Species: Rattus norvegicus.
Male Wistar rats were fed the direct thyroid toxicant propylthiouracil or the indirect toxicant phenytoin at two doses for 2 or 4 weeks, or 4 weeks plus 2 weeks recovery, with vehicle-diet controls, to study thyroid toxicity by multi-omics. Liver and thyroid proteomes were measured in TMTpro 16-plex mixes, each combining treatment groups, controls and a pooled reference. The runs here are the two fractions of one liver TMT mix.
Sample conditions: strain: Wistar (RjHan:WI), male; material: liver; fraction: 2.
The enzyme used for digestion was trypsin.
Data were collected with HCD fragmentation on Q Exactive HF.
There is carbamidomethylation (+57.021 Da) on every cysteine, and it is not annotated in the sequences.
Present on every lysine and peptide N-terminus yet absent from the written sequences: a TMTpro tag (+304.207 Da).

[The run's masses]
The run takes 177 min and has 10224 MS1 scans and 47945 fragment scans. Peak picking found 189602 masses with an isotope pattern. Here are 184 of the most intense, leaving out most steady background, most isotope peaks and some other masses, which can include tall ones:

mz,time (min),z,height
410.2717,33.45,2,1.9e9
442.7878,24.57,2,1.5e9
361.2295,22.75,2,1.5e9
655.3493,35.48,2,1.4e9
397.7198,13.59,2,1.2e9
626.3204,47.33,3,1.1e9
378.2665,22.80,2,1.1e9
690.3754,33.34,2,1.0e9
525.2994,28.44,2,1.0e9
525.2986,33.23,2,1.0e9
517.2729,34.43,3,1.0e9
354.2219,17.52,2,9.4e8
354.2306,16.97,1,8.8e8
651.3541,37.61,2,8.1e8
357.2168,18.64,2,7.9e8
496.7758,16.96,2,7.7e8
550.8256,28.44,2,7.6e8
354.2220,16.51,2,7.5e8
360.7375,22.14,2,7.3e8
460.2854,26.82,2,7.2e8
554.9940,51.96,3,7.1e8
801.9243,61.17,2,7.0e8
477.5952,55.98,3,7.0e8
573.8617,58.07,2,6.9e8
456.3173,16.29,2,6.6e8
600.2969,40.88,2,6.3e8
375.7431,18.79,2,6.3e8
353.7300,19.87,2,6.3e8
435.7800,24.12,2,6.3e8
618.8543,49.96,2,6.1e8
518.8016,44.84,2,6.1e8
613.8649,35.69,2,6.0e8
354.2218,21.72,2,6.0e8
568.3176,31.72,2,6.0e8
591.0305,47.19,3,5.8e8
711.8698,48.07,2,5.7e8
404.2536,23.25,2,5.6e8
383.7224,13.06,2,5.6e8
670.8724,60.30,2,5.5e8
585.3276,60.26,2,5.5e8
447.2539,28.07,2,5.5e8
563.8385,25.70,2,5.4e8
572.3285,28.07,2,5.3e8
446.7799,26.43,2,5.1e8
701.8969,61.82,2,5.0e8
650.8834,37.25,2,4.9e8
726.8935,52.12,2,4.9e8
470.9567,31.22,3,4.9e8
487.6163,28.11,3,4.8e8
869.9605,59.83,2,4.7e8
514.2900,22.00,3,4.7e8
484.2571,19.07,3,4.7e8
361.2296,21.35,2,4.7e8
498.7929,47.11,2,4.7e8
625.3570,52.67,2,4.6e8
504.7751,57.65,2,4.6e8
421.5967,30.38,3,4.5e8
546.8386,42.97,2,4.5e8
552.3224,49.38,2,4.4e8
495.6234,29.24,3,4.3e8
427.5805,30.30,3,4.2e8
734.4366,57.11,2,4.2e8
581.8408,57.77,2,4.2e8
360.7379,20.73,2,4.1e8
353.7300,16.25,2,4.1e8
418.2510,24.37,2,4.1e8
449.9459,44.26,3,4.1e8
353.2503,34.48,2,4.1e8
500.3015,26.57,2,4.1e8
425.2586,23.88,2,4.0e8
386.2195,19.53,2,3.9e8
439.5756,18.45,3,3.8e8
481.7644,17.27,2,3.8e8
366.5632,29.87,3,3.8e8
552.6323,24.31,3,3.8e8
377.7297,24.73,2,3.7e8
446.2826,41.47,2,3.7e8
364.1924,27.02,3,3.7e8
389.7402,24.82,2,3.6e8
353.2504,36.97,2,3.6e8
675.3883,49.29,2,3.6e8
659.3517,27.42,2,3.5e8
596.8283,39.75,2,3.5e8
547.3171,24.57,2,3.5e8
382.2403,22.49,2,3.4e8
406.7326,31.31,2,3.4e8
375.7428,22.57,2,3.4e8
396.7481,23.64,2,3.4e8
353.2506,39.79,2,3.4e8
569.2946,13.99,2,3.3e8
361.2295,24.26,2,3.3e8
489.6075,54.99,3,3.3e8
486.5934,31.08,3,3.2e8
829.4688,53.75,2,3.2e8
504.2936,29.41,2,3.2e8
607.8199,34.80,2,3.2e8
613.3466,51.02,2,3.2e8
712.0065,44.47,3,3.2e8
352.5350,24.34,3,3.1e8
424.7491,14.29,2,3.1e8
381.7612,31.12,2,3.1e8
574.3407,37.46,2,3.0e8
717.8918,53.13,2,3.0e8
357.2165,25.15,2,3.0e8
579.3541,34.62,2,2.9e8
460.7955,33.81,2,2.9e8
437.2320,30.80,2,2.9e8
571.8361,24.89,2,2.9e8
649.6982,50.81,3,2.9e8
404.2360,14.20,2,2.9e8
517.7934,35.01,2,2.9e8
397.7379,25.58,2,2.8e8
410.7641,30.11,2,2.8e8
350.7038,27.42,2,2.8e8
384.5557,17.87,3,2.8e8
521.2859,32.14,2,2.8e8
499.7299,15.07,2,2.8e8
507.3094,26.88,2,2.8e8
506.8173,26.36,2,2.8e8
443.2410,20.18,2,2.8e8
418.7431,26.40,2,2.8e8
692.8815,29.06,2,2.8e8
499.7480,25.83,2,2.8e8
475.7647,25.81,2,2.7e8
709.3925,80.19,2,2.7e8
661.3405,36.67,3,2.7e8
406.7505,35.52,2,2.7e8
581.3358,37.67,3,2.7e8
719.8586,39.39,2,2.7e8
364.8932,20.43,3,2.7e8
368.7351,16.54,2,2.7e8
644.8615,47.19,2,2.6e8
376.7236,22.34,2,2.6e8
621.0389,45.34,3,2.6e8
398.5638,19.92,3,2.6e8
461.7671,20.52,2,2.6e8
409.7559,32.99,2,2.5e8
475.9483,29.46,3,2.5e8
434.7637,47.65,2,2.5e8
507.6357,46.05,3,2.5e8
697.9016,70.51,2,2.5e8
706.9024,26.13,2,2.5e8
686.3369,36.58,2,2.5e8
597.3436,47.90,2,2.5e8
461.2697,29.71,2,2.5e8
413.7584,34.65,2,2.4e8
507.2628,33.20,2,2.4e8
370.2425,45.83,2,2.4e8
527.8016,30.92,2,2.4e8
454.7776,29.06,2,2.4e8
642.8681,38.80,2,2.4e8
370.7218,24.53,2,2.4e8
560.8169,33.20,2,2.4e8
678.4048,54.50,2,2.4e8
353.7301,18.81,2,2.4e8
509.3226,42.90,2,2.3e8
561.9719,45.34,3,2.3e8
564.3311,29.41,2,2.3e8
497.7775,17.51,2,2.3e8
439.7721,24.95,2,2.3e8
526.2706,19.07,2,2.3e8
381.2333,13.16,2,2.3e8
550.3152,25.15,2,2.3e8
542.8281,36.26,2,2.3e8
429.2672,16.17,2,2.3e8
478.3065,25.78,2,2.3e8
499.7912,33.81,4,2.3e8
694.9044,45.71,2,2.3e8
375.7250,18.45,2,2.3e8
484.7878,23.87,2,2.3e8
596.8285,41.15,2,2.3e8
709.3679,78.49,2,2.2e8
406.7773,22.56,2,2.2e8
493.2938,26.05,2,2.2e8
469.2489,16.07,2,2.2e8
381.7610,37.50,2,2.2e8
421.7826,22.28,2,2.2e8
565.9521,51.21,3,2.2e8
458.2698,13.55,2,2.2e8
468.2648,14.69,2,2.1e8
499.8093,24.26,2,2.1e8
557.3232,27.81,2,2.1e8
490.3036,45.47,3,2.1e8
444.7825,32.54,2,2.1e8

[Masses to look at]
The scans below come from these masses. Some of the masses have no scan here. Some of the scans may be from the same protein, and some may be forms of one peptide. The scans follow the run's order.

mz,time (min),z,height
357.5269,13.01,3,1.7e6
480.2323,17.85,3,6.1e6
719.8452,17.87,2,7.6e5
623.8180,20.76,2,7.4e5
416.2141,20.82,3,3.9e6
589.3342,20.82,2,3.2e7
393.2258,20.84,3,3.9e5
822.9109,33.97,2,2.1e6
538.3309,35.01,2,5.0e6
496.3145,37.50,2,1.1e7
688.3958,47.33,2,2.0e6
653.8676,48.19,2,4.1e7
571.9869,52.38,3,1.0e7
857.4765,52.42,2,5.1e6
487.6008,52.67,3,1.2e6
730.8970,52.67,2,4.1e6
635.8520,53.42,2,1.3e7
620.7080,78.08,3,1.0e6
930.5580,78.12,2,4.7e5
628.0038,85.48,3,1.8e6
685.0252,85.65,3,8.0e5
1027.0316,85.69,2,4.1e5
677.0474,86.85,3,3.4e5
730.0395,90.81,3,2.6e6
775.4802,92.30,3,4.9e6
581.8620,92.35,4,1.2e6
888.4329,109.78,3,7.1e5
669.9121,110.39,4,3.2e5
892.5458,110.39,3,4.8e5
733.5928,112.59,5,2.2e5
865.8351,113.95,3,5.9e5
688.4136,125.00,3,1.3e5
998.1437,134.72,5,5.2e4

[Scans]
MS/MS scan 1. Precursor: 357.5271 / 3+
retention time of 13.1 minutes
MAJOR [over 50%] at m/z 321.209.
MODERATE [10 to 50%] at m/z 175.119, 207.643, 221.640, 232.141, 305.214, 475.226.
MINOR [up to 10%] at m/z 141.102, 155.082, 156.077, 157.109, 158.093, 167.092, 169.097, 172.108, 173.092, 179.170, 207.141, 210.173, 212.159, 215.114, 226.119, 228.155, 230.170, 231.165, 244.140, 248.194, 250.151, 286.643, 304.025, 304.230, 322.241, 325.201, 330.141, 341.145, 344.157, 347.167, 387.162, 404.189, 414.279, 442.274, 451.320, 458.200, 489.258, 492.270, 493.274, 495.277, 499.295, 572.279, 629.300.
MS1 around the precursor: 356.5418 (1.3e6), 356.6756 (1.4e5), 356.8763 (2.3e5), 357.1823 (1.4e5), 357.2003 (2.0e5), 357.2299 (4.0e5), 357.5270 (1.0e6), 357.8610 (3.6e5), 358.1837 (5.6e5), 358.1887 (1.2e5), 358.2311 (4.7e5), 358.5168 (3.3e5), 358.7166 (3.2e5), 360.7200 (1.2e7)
Proposed sequence: HGADPNR
P(correct): 70%
Competing matches: HGAPDNR (prob. 5%)
From: POTE ankyrin domain family member 1 (Potefam1l1, A0A8I6A697), if the peptide is right
Explained peaks (top candidate): 157.109 (y1-H2O+), 158.093 (y1-NH3+), 175.119 (y1+), 221.640 (b1++), 250.151 (b2++), 286.643 (y5++), 305.214 (whole tag), 414.279 (a1+), 442.274 (b1+), 499.295 (b2+), 572.279 (y5+), 629.300 (y6+)

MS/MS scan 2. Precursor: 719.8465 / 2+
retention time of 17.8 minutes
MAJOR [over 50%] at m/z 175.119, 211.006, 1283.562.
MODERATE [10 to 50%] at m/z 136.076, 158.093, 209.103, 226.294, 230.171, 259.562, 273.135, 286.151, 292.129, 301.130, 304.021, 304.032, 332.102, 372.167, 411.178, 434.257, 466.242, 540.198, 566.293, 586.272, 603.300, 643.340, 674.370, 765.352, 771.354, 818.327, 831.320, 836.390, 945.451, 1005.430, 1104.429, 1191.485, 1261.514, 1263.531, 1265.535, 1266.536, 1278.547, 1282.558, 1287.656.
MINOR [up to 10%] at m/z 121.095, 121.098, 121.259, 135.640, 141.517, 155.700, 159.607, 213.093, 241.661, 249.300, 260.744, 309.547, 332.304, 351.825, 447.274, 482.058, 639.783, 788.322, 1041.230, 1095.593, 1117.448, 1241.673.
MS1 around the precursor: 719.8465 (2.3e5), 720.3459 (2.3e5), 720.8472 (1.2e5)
Proposed sequence: ECGNAHYQR
P(correct): 98%
From: Peptidyl-prolyl cis-trans isomerase FKBP8 (Fkbp8, Q3B7U9)
Explained peaks: 136.076 (imm. Y), 158.093 (y1-NH3+), 175.119 (y1+), 286.151 (y2-NH3+), 332.102 (CGN internal), 372.167 (AHY internal), 434.257 (b1+), 466.242 (y3+), 566.293 (a2+), 586.272 (y4-NH3+), 603.300 (y4+), 765.352 (b4+), 771.354 (y6-NH3+), 836.390 (b5+), 1005.430 (y8+)

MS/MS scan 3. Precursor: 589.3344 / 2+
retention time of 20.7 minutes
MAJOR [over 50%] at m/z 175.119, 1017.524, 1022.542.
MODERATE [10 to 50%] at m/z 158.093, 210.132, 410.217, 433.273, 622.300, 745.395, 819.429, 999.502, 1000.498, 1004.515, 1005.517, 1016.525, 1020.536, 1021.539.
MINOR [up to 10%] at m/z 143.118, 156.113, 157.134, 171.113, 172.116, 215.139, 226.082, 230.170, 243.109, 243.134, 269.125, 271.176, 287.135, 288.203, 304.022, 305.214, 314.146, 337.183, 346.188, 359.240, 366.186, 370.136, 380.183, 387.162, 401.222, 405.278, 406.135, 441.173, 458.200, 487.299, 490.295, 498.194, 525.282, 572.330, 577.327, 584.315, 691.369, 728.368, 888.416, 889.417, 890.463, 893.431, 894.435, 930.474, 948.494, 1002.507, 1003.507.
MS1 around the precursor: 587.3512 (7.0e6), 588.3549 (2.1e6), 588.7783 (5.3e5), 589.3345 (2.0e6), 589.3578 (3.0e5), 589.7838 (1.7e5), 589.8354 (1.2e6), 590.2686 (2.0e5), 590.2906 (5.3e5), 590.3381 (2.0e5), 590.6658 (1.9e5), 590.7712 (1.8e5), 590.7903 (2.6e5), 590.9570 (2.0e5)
Proposed sequence: QGSNQAIR
P(correct): 99%
From: Tricarboxylate transport protein, mitochondrial (Slc25a1, P32089)
Explained peaks: 158.093 (y1-NH3+), 175.119 (y1+), 271.176 (y2-NH3+), 288.203 (y2+), 305.214 (whole tag), 314.146 (NQA internal), 359.240 (y3+), 387.162 (GSNQ internal), 405.278 (a1+), 433.273 (b1+), 487.299 (y4+), 490.295 (b2+), 577.327 (b3+), 584.315 (y5-NH3+), 691.369 (b4+), 728.368 (y7-NH3+), 745.395 (y7+), 819.429 (b5+), 890.463 (b6+)

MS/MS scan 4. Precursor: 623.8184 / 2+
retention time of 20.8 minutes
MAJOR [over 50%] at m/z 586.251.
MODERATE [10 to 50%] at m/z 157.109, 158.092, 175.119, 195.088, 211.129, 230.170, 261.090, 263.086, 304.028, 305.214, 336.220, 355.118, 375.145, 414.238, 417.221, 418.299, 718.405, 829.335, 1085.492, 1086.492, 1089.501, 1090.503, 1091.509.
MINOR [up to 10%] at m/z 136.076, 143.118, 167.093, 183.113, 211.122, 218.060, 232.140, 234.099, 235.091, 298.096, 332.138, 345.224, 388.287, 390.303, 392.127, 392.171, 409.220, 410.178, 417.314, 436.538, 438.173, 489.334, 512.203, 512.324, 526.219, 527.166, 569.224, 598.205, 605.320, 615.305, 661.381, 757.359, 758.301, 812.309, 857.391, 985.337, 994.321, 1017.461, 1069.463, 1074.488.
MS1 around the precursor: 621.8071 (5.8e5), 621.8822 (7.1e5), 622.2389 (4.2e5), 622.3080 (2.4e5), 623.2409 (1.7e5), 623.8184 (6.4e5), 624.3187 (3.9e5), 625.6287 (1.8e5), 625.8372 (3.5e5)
Proposed sequence: IAGDGHCGR
P(correct): 99%
From: Ubiquitin-like modifier-activating enzyme 5 (Uba5, Q5M7A4)
Explained peaks: 157.109 (y1-H2O+), 158.092 (y1-NH3+), 175.119 (y1+), 232.140 (y2+), 305.214 (whole tag), 355.118 (GHC internal), 375.145 (y3-NH3+), 390.303 (a1+), 392.171 (y3+), 418.299 (b1+), 489.334 (b2+), 512.203 (y4-NH3+), 569.224 (y5-NH3+), 586.251 (y5+), 615.305 (precursor-NH3++), 661.381 (b4+), 718.405 (b5+), 758.301 (y7+), 812.309 (y8-NH3+), 829.335 (y8+)

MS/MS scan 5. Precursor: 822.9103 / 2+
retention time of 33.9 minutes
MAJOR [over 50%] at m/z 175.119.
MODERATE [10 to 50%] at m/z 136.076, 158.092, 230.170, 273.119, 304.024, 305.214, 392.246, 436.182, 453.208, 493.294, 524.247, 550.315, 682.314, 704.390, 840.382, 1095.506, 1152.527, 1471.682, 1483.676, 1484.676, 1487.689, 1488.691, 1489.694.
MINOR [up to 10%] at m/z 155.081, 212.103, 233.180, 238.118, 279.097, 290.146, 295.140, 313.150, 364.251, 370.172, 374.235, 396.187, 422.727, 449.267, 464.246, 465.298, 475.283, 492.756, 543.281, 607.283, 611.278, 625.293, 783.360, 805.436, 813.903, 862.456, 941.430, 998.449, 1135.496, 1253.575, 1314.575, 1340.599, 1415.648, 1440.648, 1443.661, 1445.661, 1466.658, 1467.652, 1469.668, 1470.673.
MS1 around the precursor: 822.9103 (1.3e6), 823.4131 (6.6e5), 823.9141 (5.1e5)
Proposed sequence: STGPGTGTGTAYDR
P(correct): 99%
From: Claudin-3 (Cldn3, Q63400)
Explained peaks: 136.076 (imm. Y), 155.081 (GP internal), 158.092 (y1-NH3+), 175.119 (y1+), 212.103 (GPG internal), 273.119 (y2-NH3+), 279.097 (YD internal), 290.146 (y2+), 305.214 (whole tag), 313.150 (TGPG internal), 364.251 (a1+), 392.246 (b1+), 436.182 (y3-NH3+), 453.208 (y3+), 465.298 (a2+), 475.283 (b2-H2O+), 493.294 (b2+), 524.247 (y4+), 550.315 (b3+), 607.283 (y5-H2O+), 625.293 (y5+), 682.314 (y6+), 704.390 (b5+), 783.360 (y7+), 805.436 (b6+), 813.903 (precursor-H2O++), 840.382 (y8+), 862.456 (b7+), 941.430 (y9+), 998.449 (y10+), 1095.506 (y11+), 1135.496 (y12-NH3+), 1152.527 (y12+), 1253.575 (y13+)

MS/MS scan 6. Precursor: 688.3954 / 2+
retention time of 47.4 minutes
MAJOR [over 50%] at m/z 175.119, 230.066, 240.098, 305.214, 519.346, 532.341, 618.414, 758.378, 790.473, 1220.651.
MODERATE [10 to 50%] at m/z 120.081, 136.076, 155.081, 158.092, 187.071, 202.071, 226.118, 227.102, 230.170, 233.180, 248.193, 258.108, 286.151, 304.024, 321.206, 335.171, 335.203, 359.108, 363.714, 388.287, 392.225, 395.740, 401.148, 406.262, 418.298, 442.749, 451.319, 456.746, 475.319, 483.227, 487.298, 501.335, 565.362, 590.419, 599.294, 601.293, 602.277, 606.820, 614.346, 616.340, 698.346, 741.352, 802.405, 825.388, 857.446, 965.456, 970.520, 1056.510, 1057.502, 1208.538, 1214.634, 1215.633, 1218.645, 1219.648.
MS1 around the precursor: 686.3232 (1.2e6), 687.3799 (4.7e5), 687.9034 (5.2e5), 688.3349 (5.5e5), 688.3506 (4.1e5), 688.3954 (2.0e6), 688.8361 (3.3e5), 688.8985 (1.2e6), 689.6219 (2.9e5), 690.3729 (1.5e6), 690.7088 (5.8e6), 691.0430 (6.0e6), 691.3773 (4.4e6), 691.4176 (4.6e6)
Proposed sequence: TLVPGPTGSSR
P(correct): 65%
From: Peptidyl-prolyl cis-trans isomerase FKBP8 (Fkbp8, Q3B7U9), if the peptide is right
Explained peaks: 158.092 (y1-NH3+), 175.119 (y1+), 305.214 (whole tag), 406.262 (b1+), 501.335 (b2-H2O+), 519.346 (b2+), 590.419 (a3+), 618.414 (b3+), 741.352 (y8-NH3+), 758.378 (y8+), 857.446 (y9+)

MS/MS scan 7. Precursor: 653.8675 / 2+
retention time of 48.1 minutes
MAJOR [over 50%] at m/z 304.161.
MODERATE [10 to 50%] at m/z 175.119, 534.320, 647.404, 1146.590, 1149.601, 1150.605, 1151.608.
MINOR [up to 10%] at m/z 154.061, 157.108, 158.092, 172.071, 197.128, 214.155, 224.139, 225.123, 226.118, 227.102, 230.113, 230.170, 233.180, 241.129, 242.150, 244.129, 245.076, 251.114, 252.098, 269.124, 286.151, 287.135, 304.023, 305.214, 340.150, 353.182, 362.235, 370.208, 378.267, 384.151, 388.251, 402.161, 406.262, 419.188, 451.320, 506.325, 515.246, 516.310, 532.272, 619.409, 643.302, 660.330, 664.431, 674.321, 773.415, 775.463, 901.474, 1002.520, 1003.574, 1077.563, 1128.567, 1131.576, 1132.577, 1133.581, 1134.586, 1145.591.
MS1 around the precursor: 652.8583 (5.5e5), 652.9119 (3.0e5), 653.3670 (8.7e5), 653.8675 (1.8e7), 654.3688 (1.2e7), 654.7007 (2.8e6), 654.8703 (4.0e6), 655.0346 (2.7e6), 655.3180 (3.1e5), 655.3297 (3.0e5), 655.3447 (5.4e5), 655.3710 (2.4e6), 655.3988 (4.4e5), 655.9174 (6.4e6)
Proposed sequence: TQLQLDER
P(correct): 99%
From: Tricarboxylate transport protein, mitochondrial (Slc25a1, P32089)
Explained peaks: 157.108 (y1-H2O+), 158.092 (y1-NH3+), 175.119 (y1+), 214.155 (QL-CO internal), 242.150 (QL internal), 245.076 (DE internal), 286.151 (y2-H2O+), 287.135 (y2-NH3+), 304.161 (y2+), 305.214 (whole tag), 370.208 (QLQ internal), 378.267 (a1+), 402.161 (y3-NH3+), 406.262 (b1+), 419.188 (y3+), 506.325 (a2+), 515.246 (y4-NH3+), 516.310 (b2-H2O+), 532.272 (y4+), 534.320 (b2+), 619.409 (a3+), 643.302 (y5-NH3+), 647.404 (b3+), 660.330 (y5+), 773.415 (y6+), 775.463 (b4+), 901.474 (y7+), 1003.574 (b6+)

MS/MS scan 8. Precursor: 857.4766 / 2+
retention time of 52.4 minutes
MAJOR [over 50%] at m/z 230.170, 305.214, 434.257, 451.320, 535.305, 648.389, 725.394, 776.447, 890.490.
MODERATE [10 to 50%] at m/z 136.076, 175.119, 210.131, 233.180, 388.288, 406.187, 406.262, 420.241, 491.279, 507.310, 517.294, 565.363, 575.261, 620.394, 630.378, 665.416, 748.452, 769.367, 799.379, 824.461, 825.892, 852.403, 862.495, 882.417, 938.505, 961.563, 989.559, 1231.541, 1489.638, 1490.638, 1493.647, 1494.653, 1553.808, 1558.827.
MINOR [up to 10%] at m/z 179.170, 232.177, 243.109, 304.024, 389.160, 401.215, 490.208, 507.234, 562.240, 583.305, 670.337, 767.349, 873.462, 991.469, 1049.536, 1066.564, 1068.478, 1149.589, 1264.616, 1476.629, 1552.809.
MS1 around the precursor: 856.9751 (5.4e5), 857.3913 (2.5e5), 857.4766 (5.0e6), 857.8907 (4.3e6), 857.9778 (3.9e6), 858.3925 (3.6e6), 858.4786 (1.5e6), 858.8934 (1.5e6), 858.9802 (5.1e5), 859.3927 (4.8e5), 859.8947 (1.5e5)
Proposed sequence: ETLQNVCNK
P(correct): 99%
From: Sulfotransferase 2A1 (Sult2a1, P15709) (or a close relative)
Explained peaks: 243.109 (QN internal), 305.214 (whole tag), 406.262 (a1+), 434.257 (b1+), 451.320 (y1+), 507.310 (a2+), 517.294 (b2-H2O+), 535.305 (b2+), 565.363 (y2+), 620.394 (a3+), 630.378 (b3-H2O+), 648.389 (b3+), 725.394 (y3+), 748.452 (a4+), 776.447 (b4+), 824.461 (y4+), 862.495 (a5+), 873.462 (b5-NH3+), 890.490 (b5+), 938.505 (y5+), 961.563 (a6+), 989.559 (b6+), 1049.536 (y6-NH3+), 1066.564 (y6+), 1149.589 (b7+)
Probable co-eluting peptide: DYSEM(+15.99)YVTCAR (2+), giving 175.119 (y1+), 406.187 (y3+), 507.234 (y4+), 583.305 (b2+), 670.337 (b3+), 769.367 (y6+), 799.379 (b4+)

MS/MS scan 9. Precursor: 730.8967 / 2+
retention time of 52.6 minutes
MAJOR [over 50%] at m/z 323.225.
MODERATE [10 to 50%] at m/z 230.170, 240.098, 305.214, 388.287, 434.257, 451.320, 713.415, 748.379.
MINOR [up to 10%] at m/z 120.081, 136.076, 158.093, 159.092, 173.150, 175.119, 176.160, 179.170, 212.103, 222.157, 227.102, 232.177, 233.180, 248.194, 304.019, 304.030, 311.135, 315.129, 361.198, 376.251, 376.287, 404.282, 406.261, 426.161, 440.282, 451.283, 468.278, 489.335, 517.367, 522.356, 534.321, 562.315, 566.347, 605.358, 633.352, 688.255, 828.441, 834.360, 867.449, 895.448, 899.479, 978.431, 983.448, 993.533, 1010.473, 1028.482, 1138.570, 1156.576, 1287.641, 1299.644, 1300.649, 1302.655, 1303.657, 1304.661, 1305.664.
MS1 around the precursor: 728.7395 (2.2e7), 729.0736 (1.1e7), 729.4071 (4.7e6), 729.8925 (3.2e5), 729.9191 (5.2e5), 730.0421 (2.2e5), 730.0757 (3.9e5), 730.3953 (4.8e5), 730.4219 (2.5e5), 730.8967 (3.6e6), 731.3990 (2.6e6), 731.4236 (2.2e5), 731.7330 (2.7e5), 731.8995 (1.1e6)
Proposed sequence: AQEDFDK
P(correct): 99%
From: Ankyrin repeat domain containing 26 (Ankrd26, M0R3T8)
Explained peaks: 120.081 (imm. F), 305.214 (whole tag), 376.251 (b1+), 451.320 (y1+), 566.347 (y2+), 605.358 (a3+), 633.352 (b3+), 713.415 (y3+), 748.379 (b4+), 828.441 (y4+), 867.449 (a5+), 895.448 (b5+), 1010.473 (b6+)

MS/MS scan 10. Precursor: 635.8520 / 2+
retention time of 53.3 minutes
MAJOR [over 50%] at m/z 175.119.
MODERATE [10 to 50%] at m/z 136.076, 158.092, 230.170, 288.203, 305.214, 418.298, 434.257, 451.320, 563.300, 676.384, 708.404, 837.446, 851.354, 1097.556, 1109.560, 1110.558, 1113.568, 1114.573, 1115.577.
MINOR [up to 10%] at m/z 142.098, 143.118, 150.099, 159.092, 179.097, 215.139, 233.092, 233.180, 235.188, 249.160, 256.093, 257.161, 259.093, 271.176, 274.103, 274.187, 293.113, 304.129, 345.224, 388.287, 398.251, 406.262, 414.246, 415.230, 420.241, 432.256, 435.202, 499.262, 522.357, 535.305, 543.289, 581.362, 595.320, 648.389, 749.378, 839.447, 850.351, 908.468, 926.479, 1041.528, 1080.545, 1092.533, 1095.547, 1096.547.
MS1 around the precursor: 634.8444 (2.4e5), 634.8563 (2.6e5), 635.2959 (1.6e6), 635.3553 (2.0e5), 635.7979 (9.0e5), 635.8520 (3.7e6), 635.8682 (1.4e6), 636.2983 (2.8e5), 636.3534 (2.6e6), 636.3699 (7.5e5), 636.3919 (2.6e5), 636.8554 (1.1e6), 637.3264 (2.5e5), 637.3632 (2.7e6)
Proposed sequence: EEIYSAVR
P(correct): 99%
From: Estradiol 17-beta-dehydrogenase 11 (Hsd17b11, Q6AYS8)
Explained peaks: 136.076 (imm. Y), 158.092 (y1-NH3+), 175.119 (y1+), 257.161 (y2-NH3+), 274.187 (y2+), 305.214 (whole tag), 345.224 (y3+), 406.262 (a1+), 414.246 (y4-H2O+), 415.230 (y4-NH3+), 432.256 (y4+), 434.257 (b1+), 535.305 (a2+), 563.300 (b2+), 595.320 (y5+), 648.389 (a3+), 676.384 (b3+), 708.404 (y6+), 837.446 (y7+), 839.447 (b4+), 908.468 (b5-H2O+), 926.479 (b5+)

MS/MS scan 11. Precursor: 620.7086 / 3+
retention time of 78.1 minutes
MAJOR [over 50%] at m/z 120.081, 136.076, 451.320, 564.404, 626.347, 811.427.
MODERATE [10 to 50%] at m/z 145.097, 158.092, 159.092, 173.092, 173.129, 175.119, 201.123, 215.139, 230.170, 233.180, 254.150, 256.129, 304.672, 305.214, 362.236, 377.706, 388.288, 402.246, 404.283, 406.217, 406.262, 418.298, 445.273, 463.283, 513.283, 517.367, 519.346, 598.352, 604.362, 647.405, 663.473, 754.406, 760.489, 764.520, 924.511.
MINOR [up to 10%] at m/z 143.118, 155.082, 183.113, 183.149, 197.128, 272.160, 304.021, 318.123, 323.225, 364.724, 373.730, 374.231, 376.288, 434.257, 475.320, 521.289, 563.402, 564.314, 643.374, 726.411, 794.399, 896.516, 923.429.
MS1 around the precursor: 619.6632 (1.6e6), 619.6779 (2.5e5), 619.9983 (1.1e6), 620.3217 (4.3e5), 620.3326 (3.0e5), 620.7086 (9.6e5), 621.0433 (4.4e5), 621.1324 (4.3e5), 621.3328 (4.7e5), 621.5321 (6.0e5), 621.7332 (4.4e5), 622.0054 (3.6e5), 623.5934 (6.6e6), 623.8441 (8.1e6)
Proposed sequence: GTYQGLTATVLK
P(correct): 99%
From: Tricarboxylate transport protein, mitochondrial (Slc25a1, P32089)
Explained peaks: 136.076 (imm. Y), 145.097 (TA-CO internal), 155.082 (TA-H2O internal), 173.092 (TA internal), 173.129 (TV-CO internal), 183.113 (TV-H2O internal), 197.128 (LT-H2O internal), 201.123 (TV internal), 215.139 (LT internal), 254.150 (GLT-H2O internal), 272.160 (GLT internal), 305.214 (whole tag), 362.236 (b1+), 445.273 (b2-H2O+), 451.320 (y1+), 463.283 (b2+), 564.404 (y2+), 598.352 (a3+), 626.347 (b3+), 663.473 (y3+), 726.411 (a4+), 754.406 (b4+), 764.520 (y4+), 794.399 (b5-NH3+), 811.427 (b5+), 896.516 (a6+), 924.511 (b6+)

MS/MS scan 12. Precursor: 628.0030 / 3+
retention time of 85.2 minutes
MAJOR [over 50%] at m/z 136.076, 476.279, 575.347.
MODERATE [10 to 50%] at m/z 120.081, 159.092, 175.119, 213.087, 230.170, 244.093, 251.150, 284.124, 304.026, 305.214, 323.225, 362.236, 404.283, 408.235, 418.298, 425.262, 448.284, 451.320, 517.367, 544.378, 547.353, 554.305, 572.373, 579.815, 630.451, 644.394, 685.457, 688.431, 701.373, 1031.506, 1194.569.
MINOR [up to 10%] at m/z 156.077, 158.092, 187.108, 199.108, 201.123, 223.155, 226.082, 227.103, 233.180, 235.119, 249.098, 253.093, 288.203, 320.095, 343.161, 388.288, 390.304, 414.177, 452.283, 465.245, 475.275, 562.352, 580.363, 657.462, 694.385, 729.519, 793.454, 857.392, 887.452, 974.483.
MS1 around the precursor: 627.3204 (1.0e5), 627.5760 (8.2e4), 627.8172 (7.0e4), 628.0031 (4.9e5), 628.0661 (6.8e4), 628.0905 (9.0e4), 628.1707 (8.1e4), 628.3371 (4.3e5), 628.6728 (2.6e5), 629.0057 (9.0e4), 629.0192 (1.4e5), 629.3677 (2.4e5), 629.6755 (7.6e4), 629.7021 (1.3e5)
Proposed sequence: GNVLYGSWFEHIR
P(correct): 99%
From: Sulfotransferase 2A1 (Sult2a1, P15709)
Explained peaks: 120.081 (imm. F), 136.076 (imm. Y), 158.092 (y1-NH3+), 159.092 (imm. W), 175.119 (y1+), 223.155 (HI-CO internal), 251.150 (HI internal), 288.203 (y2+), 305.214 (whole tag), 362.236 (b1+), 408.235 (y3-NH3+), 414.177 (FEH internal), 425.262 (y3+), 448.284 (a2+), 476.279 (b2+), 547.353 (a3+), 554.305 (y4+), 575.347 (b3+), 688.431 (b4+), 701.373 (y5+), 887.452 (y6+), 974.483 (y7+), 1031.506 (y8+), 1194.569 (y9+)

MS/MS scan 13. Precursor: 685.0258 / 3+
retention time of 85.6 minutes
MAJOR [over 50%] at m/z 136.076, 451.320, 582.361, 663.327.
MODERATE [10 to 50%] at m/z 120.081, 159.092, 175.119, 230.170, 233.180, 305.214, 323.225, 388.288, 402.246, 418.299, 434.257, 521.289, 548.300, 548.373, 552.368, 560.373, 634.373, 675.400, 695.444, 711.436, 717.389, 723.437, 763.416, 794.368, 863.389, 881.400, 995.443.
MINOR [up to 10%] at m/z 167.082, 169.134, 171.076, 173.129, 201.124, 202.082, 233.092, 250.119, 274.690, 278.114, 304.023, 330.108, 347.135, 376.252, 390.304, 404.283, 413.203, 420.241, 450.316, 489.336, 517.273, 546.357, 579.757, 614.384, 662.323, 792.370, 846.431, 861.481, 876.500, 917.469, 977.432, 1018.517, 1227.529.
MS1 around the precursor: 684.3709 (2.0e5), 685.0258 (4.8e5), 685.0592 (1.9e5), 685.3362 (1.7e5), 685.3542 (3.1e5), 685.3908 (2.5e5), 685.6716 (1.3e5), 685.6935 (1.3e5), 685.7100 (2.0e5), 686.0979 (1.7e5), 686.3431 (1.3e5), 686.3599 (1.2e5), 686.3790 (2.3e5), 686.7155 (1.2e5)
Proposed sequence: ENDMSNYSLLMK
P(correct): 99%
From: Sulfotransferase 2A1 (Sult2a1, P15709)
Explained peaks: 136.076 (imm. Y), 173.129 (SL-CO internal), 201.124 (SL internal), 202.082 (SN internal), 250.119 (NY-CO internal), 278.114 (NY internal), 305.214 (whole tag), 434.257 (b1+), 451.320 (y1+), 548.300 (b2+), 582.361 (y2+), 663.327 (b3+), 695.444 (y3+), 794.368 (b4+), 863.389 (b5-H2O+), 881.400 (b5+), 977.432 (b6-H2O+), 995.443 (b6+), 1227.529 (b8-H2O+)

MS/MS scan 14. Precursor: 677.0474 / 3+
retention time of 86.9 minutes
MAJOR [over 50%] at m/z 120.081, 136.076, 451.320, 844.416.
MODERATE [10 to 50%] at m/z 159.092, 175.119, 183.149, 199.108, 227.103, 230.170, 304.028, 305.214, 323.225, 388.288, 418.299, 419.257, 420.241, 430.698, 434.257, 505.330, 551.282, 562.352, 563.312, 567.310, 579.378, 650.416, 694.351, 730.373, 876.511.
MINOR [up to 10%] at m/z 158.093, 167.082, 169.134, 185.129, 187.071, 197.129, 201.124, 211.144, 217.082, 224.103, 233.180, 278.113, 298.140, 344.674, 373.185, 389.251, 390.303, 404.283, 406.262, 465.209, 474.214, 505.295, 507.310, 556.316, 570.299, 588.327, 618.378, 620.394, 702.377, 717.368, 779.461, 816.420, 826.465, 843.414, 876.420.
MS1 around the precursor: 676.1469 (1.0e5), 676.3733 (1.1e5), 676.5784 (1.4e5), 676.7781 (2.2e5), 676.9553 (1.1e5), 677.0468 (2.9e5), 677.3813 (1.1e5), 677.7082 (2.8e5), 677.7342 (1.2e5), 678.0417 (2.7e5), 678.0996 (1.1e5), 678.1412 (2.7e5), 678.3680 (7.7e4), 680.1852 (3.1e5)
Proposed sequence: DFYNPLVPEAQK
P(correct): 99%
From: Claudin-3 (Cldn3, Q63400)
Explained peaks: 120.081 (imm. F), 136.076 (imm. Y), 169.134 (VP-CO internal), 183.149 (PL-CO internal), 197.129 (VP internal), 199.108 (PE-CO internal), 211.144 (PL internal), 227.103 (PE internal), 278.113 (YN internal), 298.140 (PEA internal), 305.214 (whole tag), 420.241 (b1+), 451.320 (y1+), 562.352 (y2-NH3+), 567.310 (b2+), 579.378 (y2+), 650.416 (y3+), 702.377 (a3+), 730.373 (b3+), 779.461 (y4+), 816.420 (a4+), 844.416 (b4+), 876.511 (y5+)

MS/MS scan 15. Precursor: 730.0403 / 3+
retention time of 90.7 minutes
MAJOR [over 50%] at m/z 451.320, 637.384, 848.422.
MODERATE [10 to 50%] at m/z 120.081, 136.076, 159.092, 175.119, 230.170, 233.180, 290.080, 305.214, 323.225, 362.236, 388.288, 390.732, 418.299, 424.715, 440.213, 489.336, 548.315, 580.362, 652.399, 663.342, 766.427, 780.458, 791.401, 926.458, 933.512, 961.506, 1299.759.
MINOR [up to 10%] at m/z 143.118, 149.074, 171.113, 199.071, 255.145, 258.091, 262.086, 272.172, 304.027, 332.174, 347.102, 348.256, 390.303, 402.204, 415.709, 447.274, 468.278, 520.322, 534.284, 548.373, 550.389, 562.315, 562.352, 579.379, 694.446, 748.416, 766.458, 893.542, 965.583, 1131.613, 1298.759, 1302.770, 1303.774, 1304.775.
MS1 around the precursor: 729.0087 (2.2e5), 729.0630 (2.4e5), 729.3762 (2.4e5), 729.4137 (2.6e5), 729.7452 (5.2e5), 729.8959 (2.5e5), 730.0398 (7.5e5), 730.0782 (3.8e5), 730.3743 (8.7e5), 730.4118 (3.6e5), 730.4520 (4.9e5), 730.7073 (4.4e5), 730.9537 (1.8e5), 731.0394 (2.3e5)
Proposed sequence: GWDQGLLGMCEGEK
P(correct): 99%
From: peptidylprolyl isomerase (Fkbp2, D3ZZR9)
Explained peaks: 143.118 (GL-CO internal), 159.092 (imm. W), 171.113 (GL internal), 262.086 (CE-CO internal), 290.080 (CE internal), 305.214 (whole tag), 347.102 (CEG internal), 362.236 (b1+), 451.320 (y1+), 520.322 (a2+), 548.315 (b2+), 562.352 (y2-H2O+), 580.362 (y2+), 637.384 (y3+), 663.342 (b3+), 748.416 (y4-H2O+), 766.427 (y4+), 791.401 (b4+), 848.422 (b5+), 926.458 (y5+), 933.512 (a6+), 961.506 (b6+), 1131.613 (b8+)

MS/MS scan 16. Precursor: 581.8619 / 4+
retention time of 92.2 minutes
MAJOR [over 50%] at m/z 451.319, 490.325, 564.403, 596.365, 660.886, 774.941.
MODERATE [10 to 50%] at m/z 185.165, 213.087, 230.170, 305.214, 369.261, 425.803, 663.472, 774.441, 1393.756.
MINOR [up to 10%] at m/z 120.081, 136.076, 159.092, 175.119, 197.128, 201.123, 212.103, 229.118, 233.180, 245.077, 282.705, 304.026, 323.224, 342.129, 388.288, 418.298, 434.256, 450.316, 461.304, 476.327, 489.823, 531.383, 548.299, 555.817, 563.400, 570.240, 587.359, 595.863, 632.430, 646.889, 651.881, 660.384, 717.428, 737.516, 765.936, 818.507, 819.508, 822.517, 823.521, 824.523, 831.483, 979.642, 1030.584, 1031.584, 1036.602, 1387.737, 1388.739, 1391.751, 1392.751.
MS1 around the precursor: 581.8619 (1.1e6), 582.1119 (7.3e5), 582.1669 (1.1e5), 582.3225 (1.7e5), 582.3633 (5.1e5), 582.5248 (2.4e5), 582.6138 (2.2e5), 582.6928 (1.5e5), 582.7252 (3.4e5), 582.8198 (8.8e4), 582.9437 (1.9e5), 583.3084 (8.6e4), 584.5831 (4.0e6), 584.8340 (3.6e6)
Proposed sequence: KLEPDELDLVLK
P(correct): 99%
From: Sulfotransferase 2A1 (Sult2a1, P15709) (or a close relative)
Explained peaks: 201.123 (LD-CO internal), 213.087 (PD internal), 229.118 (LD internal), 245.077 (DE internal), 282.705 (y2++), 305.214 (whole tag), 342.129 (EPD internal), 369.261 (b1++), 425.803 (b2++), 451.319 (y1+), 490.325 (b3++), 564.403 (y2+), 570.240 (PDELD internal), 587.359 (b5-H2O++), 596.365 (b5++), 651.881 (b6-H2O++), 660.886 (b6++), 663.472 (y3+), 717.428 (b7++), 737.516 (b1+), 765.936 (b8-H2O++), 774.941 (b8++), 831.483 (b9++), 979.642 (b3+)

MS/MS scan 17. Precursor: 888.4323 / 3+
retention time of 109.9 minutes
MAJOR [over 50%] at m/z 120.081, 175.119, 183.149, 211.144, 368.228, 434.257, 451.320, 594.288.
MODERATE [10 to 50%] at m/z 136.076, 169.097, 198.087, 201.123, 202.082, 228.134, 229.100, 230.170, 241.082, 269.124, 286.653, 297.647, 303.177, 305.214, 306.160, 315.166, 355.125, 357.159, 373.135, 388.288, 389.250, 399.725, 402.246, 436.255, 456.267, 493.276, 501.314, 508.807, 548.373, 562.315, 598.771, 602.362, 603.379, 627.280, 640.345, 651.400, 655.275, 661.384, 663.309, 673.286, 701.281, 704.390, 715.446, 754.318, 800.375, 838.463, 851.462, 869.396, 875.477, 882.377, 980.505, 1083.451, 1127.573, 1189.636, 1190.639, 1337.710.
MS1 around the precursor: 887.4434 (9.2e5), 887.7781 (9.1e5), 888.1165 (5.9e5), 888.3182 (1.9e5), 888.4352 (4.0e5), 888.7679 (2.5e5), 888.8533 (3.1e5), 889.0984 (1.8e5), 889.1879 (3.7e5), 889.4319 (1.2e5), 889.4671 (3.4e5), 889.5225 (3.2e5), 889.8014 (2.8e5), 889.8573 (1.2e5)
Proposed sequence: ECCQSNLEPLFEGYIETLR as its M+1 isotope
P(correct): 99%
Explained peaks: 120.081 (imm. F), 136.076 (imm. Y), 175.119 (y1+), 305.214 (whole tag), 315.166 (SNL internal), 389.250 (y3+), 434.257 (b1+), 594.288 (b2+), 754.318 (b3+), 851.462 (y7+), 882.377 (b4+), 980.505 (y8+), 1083.451 (b6+), 1127.573 (y9+), 1337.710 (y11+)

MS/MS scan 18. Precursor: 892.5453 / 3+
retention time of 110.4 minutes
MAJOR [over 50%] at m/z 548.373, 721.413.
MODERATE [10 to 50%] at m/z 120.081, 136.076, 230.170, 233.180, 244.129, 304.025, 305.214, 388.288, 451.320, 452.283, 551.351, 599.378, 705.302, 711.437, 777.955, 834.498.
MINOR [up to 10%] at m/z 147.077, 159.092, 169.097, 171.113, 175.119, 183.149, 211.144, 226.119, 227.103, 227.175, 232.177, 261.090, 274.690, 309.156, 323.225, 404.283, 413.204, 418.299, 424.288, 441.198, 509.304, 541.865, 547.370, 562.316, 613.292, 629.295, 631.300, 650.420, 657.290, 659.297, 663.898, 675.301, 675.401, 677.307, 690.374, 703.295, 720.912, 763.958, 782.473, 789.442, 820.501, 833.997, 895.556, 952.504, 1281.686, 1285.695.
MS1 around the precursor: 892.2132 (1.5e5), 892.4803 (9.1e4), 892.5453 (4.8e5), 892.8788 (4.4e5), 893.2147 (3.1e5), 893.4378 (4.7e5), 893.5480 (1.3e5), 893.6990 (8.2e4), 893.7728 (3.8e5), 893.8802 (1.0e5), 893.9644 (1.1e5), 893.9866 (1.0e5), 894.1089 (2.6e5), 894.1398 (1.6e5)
Proposed sequence: FVVKDEDLILLAYPK
P(correct): 99%
From: Sulfotransferase 2A1 (Sult2a1, P15709)
Explained peaks: 120.081 (imm. F), 136.076 (imm. Y), 227.175 (LI internal), 274.690 (y2++), 305.214 (whole tag), 424.288 (a1+), 451.320 (y1+), 452.283 (b1+), 541.865 (b4++), 548.373 (y2+), 551.351 (b2+), 599.378 (b5++), 650.420 (b3+), 663.898 (b6++), 711.437 (y3+), 721.413 (b7++), 777.955 (b8++), 782.473 (y4+), 834.498 (b9++), 895.556 (y5+)

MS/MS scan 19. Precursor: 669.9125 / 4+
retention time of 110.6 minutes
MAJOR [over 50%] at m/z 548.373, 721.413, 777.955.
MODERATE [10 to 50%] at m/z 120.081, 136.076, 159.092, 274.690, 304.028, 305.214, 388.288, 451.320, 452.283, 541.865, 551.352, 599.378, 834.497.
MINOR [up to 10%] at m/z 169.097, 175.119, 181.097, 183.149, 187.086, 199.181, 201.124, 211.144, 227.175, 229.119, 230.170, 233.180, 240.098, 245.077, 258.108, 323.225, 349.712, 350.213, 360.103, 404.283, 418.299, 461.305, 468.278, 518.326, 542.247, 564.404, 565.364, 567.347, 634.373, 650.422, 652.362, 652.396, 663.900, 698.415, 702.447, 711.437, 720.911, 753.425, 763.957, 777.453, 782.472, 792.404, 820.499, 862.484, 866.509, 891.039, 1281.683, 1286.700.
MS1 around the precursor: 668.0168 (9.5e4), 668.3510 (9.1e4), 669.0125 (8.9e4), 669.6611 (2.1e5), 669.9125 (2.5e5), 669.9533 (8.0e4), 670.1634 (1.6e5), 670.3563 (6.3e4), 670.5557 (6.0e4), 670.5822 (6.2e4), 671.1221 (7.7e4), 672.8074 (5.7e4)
Proposed sequence: FVVKDEDLILLAYPK as its M+1 isotope
P(correct): 99%
From: Sulfotransferase 2A1 (Sult2a1, P15709)
Explained peaks: 120.081 (imm. F), 136.076 (imm. Y), 199.181 (LI-CO internal), 201.124 (DL-CO internal), 227.175 (LI internal), 229.119 (DL internal), 245.077 (DE internal), 274.690 (y2++), 305.214 (whole tag), 360.103 (DED internal), 451.320 (y1+), 452.283 (b1+), 541.865 (b4++), 548.373 (y2+), 551.352 (b2+), 599.378 (b5++), 650.422 (b3+), 663.900 (b6++), 711.437 (y3+), 721.413 (b7++), 777.955 (b8++), 782.472 (y4+), 792.404 (KDED internal), 834.497 (b9++), 891.039 (b10++)

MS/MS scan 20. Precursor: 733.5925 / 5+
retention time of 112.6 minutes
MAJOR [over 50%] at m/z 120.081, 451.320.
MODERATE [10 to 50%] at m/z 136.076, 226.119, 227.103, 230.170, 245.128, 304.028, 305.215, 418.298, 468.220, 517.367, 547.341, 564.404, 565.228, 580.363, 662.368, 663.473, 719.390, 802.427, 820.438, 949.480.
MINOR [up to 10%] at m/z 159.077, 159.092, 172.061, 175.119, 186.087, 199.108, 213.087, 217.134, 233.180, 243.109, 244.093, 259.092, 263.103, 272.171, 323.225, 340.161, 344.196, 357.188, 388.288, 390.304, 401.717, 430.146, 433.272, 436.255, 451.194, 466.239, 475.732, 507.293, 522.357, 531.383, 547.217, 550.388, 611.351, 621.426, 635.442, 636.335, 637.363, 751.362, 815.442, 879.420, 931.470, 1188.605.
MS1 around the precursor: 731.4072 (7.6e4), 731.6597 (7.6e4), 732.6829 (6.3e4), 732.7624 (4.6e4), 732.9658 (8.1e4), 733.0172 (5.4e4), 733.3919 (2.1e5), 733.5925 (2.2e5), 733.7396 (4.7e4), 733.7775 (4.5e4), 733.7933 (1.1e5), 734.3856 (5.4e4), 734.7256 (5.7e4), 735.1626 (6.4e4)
Proposed sequence: LEDGTEFDSSLPQNQPFVFSLGTGQVIK as its M+2 isotope
P(correct): 90%
From: peptidylprolyl isomerase (Fkbp2, D3ZZR9)
Explained peaks: 120.081 (imm. F), 159.077 (GT internal), 186.087 (GQ internal), 217.134 (PF-CO internal), 226.119 (PQ internal), 243.109 (QN internal), 245.128 (PF internal), 263.103 (FD internal), 305.215 (whole tag), 340.161 (PQN internal), 344.196 (PFV internal), 390.304 (a1+), 418.298 (b1+), 451.320 (y1+), 468.220 (PQNQ internal), 547.341 (b2+), 564.404 (y2+), 662.368 (b3+), 663.473 (y3+), 719.390 (b4+), 802.427 (b5-H2O+), 820.438 (b5+), 931.470 (b6-H2O+), 949.480 (b6+)

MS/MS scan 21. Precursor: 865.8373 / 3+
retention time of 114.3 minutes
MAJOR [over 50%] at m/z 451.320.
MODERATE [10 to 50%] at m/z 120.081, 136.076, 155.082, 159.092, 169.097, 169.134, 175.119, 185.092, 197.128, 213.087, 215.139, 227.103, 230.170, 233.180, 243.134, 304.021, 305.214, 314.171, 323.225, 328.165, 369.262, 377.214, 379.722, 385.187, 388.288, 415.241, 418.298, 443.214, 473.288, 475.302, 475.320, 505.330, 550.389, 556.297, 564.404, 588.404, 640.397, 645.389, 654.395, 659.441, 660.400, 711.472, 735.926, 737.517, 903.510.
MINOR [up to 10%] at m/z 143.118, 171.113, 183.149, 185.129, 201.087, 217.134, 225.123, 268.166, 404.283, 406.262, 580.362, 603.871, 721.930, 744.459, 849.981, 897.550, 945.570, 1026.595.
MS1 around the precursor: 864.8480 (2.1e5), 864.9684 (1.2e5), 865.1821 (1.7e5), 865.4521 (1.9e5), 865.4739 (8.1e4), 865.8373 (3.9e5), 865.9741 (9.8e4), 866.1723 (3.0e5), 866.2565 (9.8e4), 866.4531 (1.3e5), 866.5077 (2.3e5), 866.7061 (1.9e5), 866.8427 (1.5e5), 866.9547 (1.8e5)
Proposed sequence: KPDSLGTYVEWFLK
P(correct): 99%
From: Sulfotransferase 2A1 (Sult2a1, P15709) (or a close relative)
Explained peaks: 120.081 (imm. F), 136.076 (imm. Y), 159.092 (imm. W), 305.214 (whole tag), 369.262 (b1++), 451.320 (y1+), 475.302 (b3++), 564.404 (y2+), 603.871 (b6++), 645.389 (b7-H2O++), 654.395 (b7++), 711.472 (y3+), 735.926 (b8++), 737.517 (b1+), 849.981 (b10++), 897.550 (y4+), 1026.595 (y5+)

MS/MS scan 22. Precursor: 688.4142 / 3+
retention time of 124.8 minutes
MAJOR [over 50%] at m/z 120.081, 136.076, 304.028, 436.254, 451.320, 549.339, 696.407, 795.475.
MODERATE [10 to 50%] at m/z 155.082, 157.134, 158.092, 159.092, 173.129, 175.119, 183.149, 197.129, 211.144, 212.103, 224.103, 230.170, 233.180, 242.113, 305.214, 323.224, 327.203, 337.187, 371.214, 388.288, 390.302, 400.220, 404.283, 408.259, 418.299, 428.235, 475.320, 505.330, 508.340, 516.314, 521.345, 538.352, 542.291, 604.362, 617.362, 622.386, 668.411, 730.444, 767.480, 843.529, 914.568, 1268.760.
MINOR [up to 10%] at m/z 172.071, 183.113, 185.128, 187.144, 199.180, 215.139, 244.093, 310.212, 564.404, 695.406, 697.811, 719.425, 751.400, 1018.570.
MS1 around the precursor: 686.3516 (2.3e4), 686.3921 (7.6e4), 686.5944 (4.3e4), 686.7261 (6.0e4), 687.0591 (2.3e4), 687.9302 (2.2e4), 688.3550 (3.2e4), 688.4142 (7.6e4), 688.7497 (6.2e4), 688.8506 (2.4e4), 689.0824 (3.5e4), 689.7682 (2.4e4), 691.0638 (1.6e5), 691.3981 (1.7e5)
Proposed sequence: MIFVPGSIALLTVLER
P(correct): 99%
From: Estradiol 17-beta-dehydrogenase 11 (Hsd17b11, Q6AYS8)
Explained peaks: 120.081 (imm. F), 155.082 (PG internal), 157.134 (IA-CO internal), 158.092 (y1-NH3+), 175.119 (y1+), 185.128 (IA internal), 187.144 (LT-CO internal), 197.129 (VP internal), 215.139 (LT internal), 224.103 (PGS-H2O internal), 242.113 (PGS internal), 305.214 (whole tag), 400.220 (y3-NH3+), 408.259 (a1+), 436.254 (b1+), 516.314 (y4+), 521.345 (a2+), 549.339 (b2+), 617.362 (y5+), 668.411 (a3+), 696.407 (b3+), 730.444 (y6+), 767.480 (a4+), 795.475 (b4+), 843.529 (y7+), 914.568 (y8+), 1018.570 (b7-H2O+), 1268.760 (y12+)

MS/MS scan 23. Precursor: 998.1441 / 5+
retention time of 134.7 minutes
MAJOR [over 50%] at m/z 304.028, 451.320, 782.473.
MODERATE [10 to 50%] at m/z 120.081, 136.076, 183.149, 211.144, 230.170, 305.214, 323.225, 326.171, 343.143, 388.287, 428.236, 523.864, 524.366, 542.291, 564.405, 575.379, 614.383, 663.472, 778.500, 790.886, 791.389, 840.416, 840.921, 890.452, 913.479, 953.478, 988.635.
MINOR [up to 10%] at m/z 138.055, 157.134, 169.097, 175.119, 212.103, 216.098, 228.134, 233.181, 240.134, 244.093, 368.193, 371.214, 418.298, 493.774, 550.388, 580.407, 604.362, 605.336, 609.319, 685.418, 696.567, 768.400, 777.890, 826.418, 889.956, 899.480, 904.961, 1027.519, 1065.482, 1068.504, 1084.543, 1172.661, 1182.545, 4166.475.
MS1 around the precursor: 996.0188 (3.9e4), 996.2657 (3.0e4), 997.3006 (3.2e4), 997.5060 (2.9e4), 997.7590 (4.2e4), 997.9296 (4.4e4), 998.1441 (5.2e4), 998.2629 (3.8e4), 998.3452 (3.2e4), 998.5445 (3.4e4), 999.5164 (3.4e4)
Proposed sequence: NWYQGDNPNKPMNPLITGVFGAVAGAASVFGNTPLDVIK as its M+1 isotope
P(correct): 85%
From: Tricarboxylate transport protein, mitochondrial (Slc25a1, P32089)
Explained peaks: 120.081 (imm. F), 136.076 (imm. Y), 228.134 (GAV internal), 305.214 (whole tag), 326.171 (PLD internal), 343.143 (PMN internal), 451.320 (y1+), 564.405 (y2+), 605.336 (b2+), 663.472 (y3+), 768.400 (b3+), 778.500 (y4+), 904.961 (b10-NH3++), 913.479 (b10++), 953.478 (b5+), 988.635 (y6+), 1027.519 (b12++), 1068.504 (b6+), 1084.543 (b13++), 1182.545 (b7+)

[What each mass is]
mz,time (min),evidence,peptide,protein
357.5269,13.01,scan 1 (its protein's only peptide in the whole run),HGADPNR (uncertain),"Potefam1l1, if the peptide is right (rests on one peptide)"
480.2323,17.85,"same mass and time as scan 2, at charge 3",ECGNAHYQR,Fkbp8
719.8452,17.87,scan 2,ECGNAHYQR,Fkbp8
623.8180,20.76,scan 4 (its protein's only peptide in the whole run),IAGDGHCGR,Uba5 (rests on one peptide)
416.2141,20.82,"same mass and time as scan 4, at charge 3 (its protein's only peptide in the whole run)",IAGDGHCGR,Uba5 (rests on one peptide)
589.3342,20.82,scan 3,QGSNQAIR,Slc25a1
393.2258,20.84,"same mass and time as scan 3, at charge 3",QGSNQAIR,Slc25a1
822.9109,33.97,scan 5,STGPGTGTGTAYDR,Cldn3
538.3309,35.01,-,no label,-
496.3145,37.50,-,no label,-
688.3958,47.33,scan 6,TLVPGPTGSSR (uncertain),"Fkbp8, if the peptide is right"
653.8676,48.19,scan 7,TQLQLDER,Slc25a1
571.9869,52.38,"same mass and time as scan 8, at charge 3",ETLQNVCNK,Sult2a1 (or a close relative)
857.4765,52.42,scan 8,ETLQNVCNK,Sult2a1 (or a close relative)
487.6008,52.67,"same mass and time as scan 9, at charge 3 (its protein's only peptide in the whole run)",AQEDFDK,Ankrd26 (rests on one peptide)
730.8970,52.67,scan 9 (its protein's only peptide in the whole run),AQEDFDK,Ankrd26 (rests on one peptide)
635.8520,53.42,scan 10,EEIYSAVR,Hsd17b11
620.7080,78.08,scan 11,GTYQGLTATVLK,Slc25a1
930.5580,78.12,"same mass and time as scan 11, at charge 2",GTYQGLTATVLK,Slc25a1
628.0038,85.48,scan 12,GNVLYGSWFEHIR,Sult2a1
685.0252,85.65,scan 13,ENDMSNYSLLMK,Sult2a1
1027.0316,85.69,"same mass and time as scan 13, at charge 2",ENDMSNYSLLMK,Sult2a1
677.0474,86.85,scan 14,DFYNPLVPEAQK,Cldn3
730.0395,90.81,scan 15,GWDQGLLGMCEGEK,Fkbp2
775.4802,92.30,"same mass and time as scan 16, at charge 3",KLEPDELDLVLK,Sult2a1 (or a close relative)
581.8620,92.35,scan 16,KLEPDELDLVLK,Sult2a1 (or a close relative)
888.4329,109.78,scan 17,ECCQSNLEPLFEGYIETLR as its M+1 isotope,-
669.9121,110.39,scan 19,FVVKDEDLILLAYPK as its M+1 isotope,Sult2a1
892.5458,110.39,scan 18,FVVKDEDLILLAYPK,Sult2a1
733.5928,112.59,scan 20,LEDGTEFDSSLPQNQPFVFSLGTGQVIK as its M+2 isotope,Fkbp2
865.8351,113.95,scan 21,KPDSLGTYVEWFLK,Sult2a1 (or a close relative)
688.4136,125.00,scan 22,MIFVPGSIALLTVLER,Hsd17b11
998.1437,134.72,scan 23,NWYQGDNPNKPMNPLITGVFGAVAGAASVFGNTPLDVIK as its M+1 isotope,Slc25a1

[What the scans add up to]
- Scans 3, 7, 11 and 23: 4 peptides of Tricarboxylate transport protein, mitochondrial (Slc25a1, P32089). These scans cover residues 51-58, 179-198 and 207-245 of its 311 residues.
- Scans 5 and 14: 2 peptides of Claudin-3 (Cldn3, Q63400). These scans cover residues 145-156 and 202-215 of its 219 residues.
- Scans 8, 12, 13, 16, 18, 19 and 21: 6 peptides of Sulfotransferase 2A1 (Sult2a1, P15709). These scans cover residues 20-43, 141-167, 204-215 and 224-235 of its 284 residues. 3 of the peptides could also come from a close relative.
- Scans 10 and 22: 2 peptides of Estradiol 17-beta-dehydrogenase 11 (Hsd17b11, Q6AYS8). These scans cover residues 98-105 and 256-271 of its 298 residues.
- Scans 15 and 20: 2 peptides of peptidylprolyl isomerase (Fkbp2, D3ZZR9). These scans cover residues 120-161 of its 202 residues.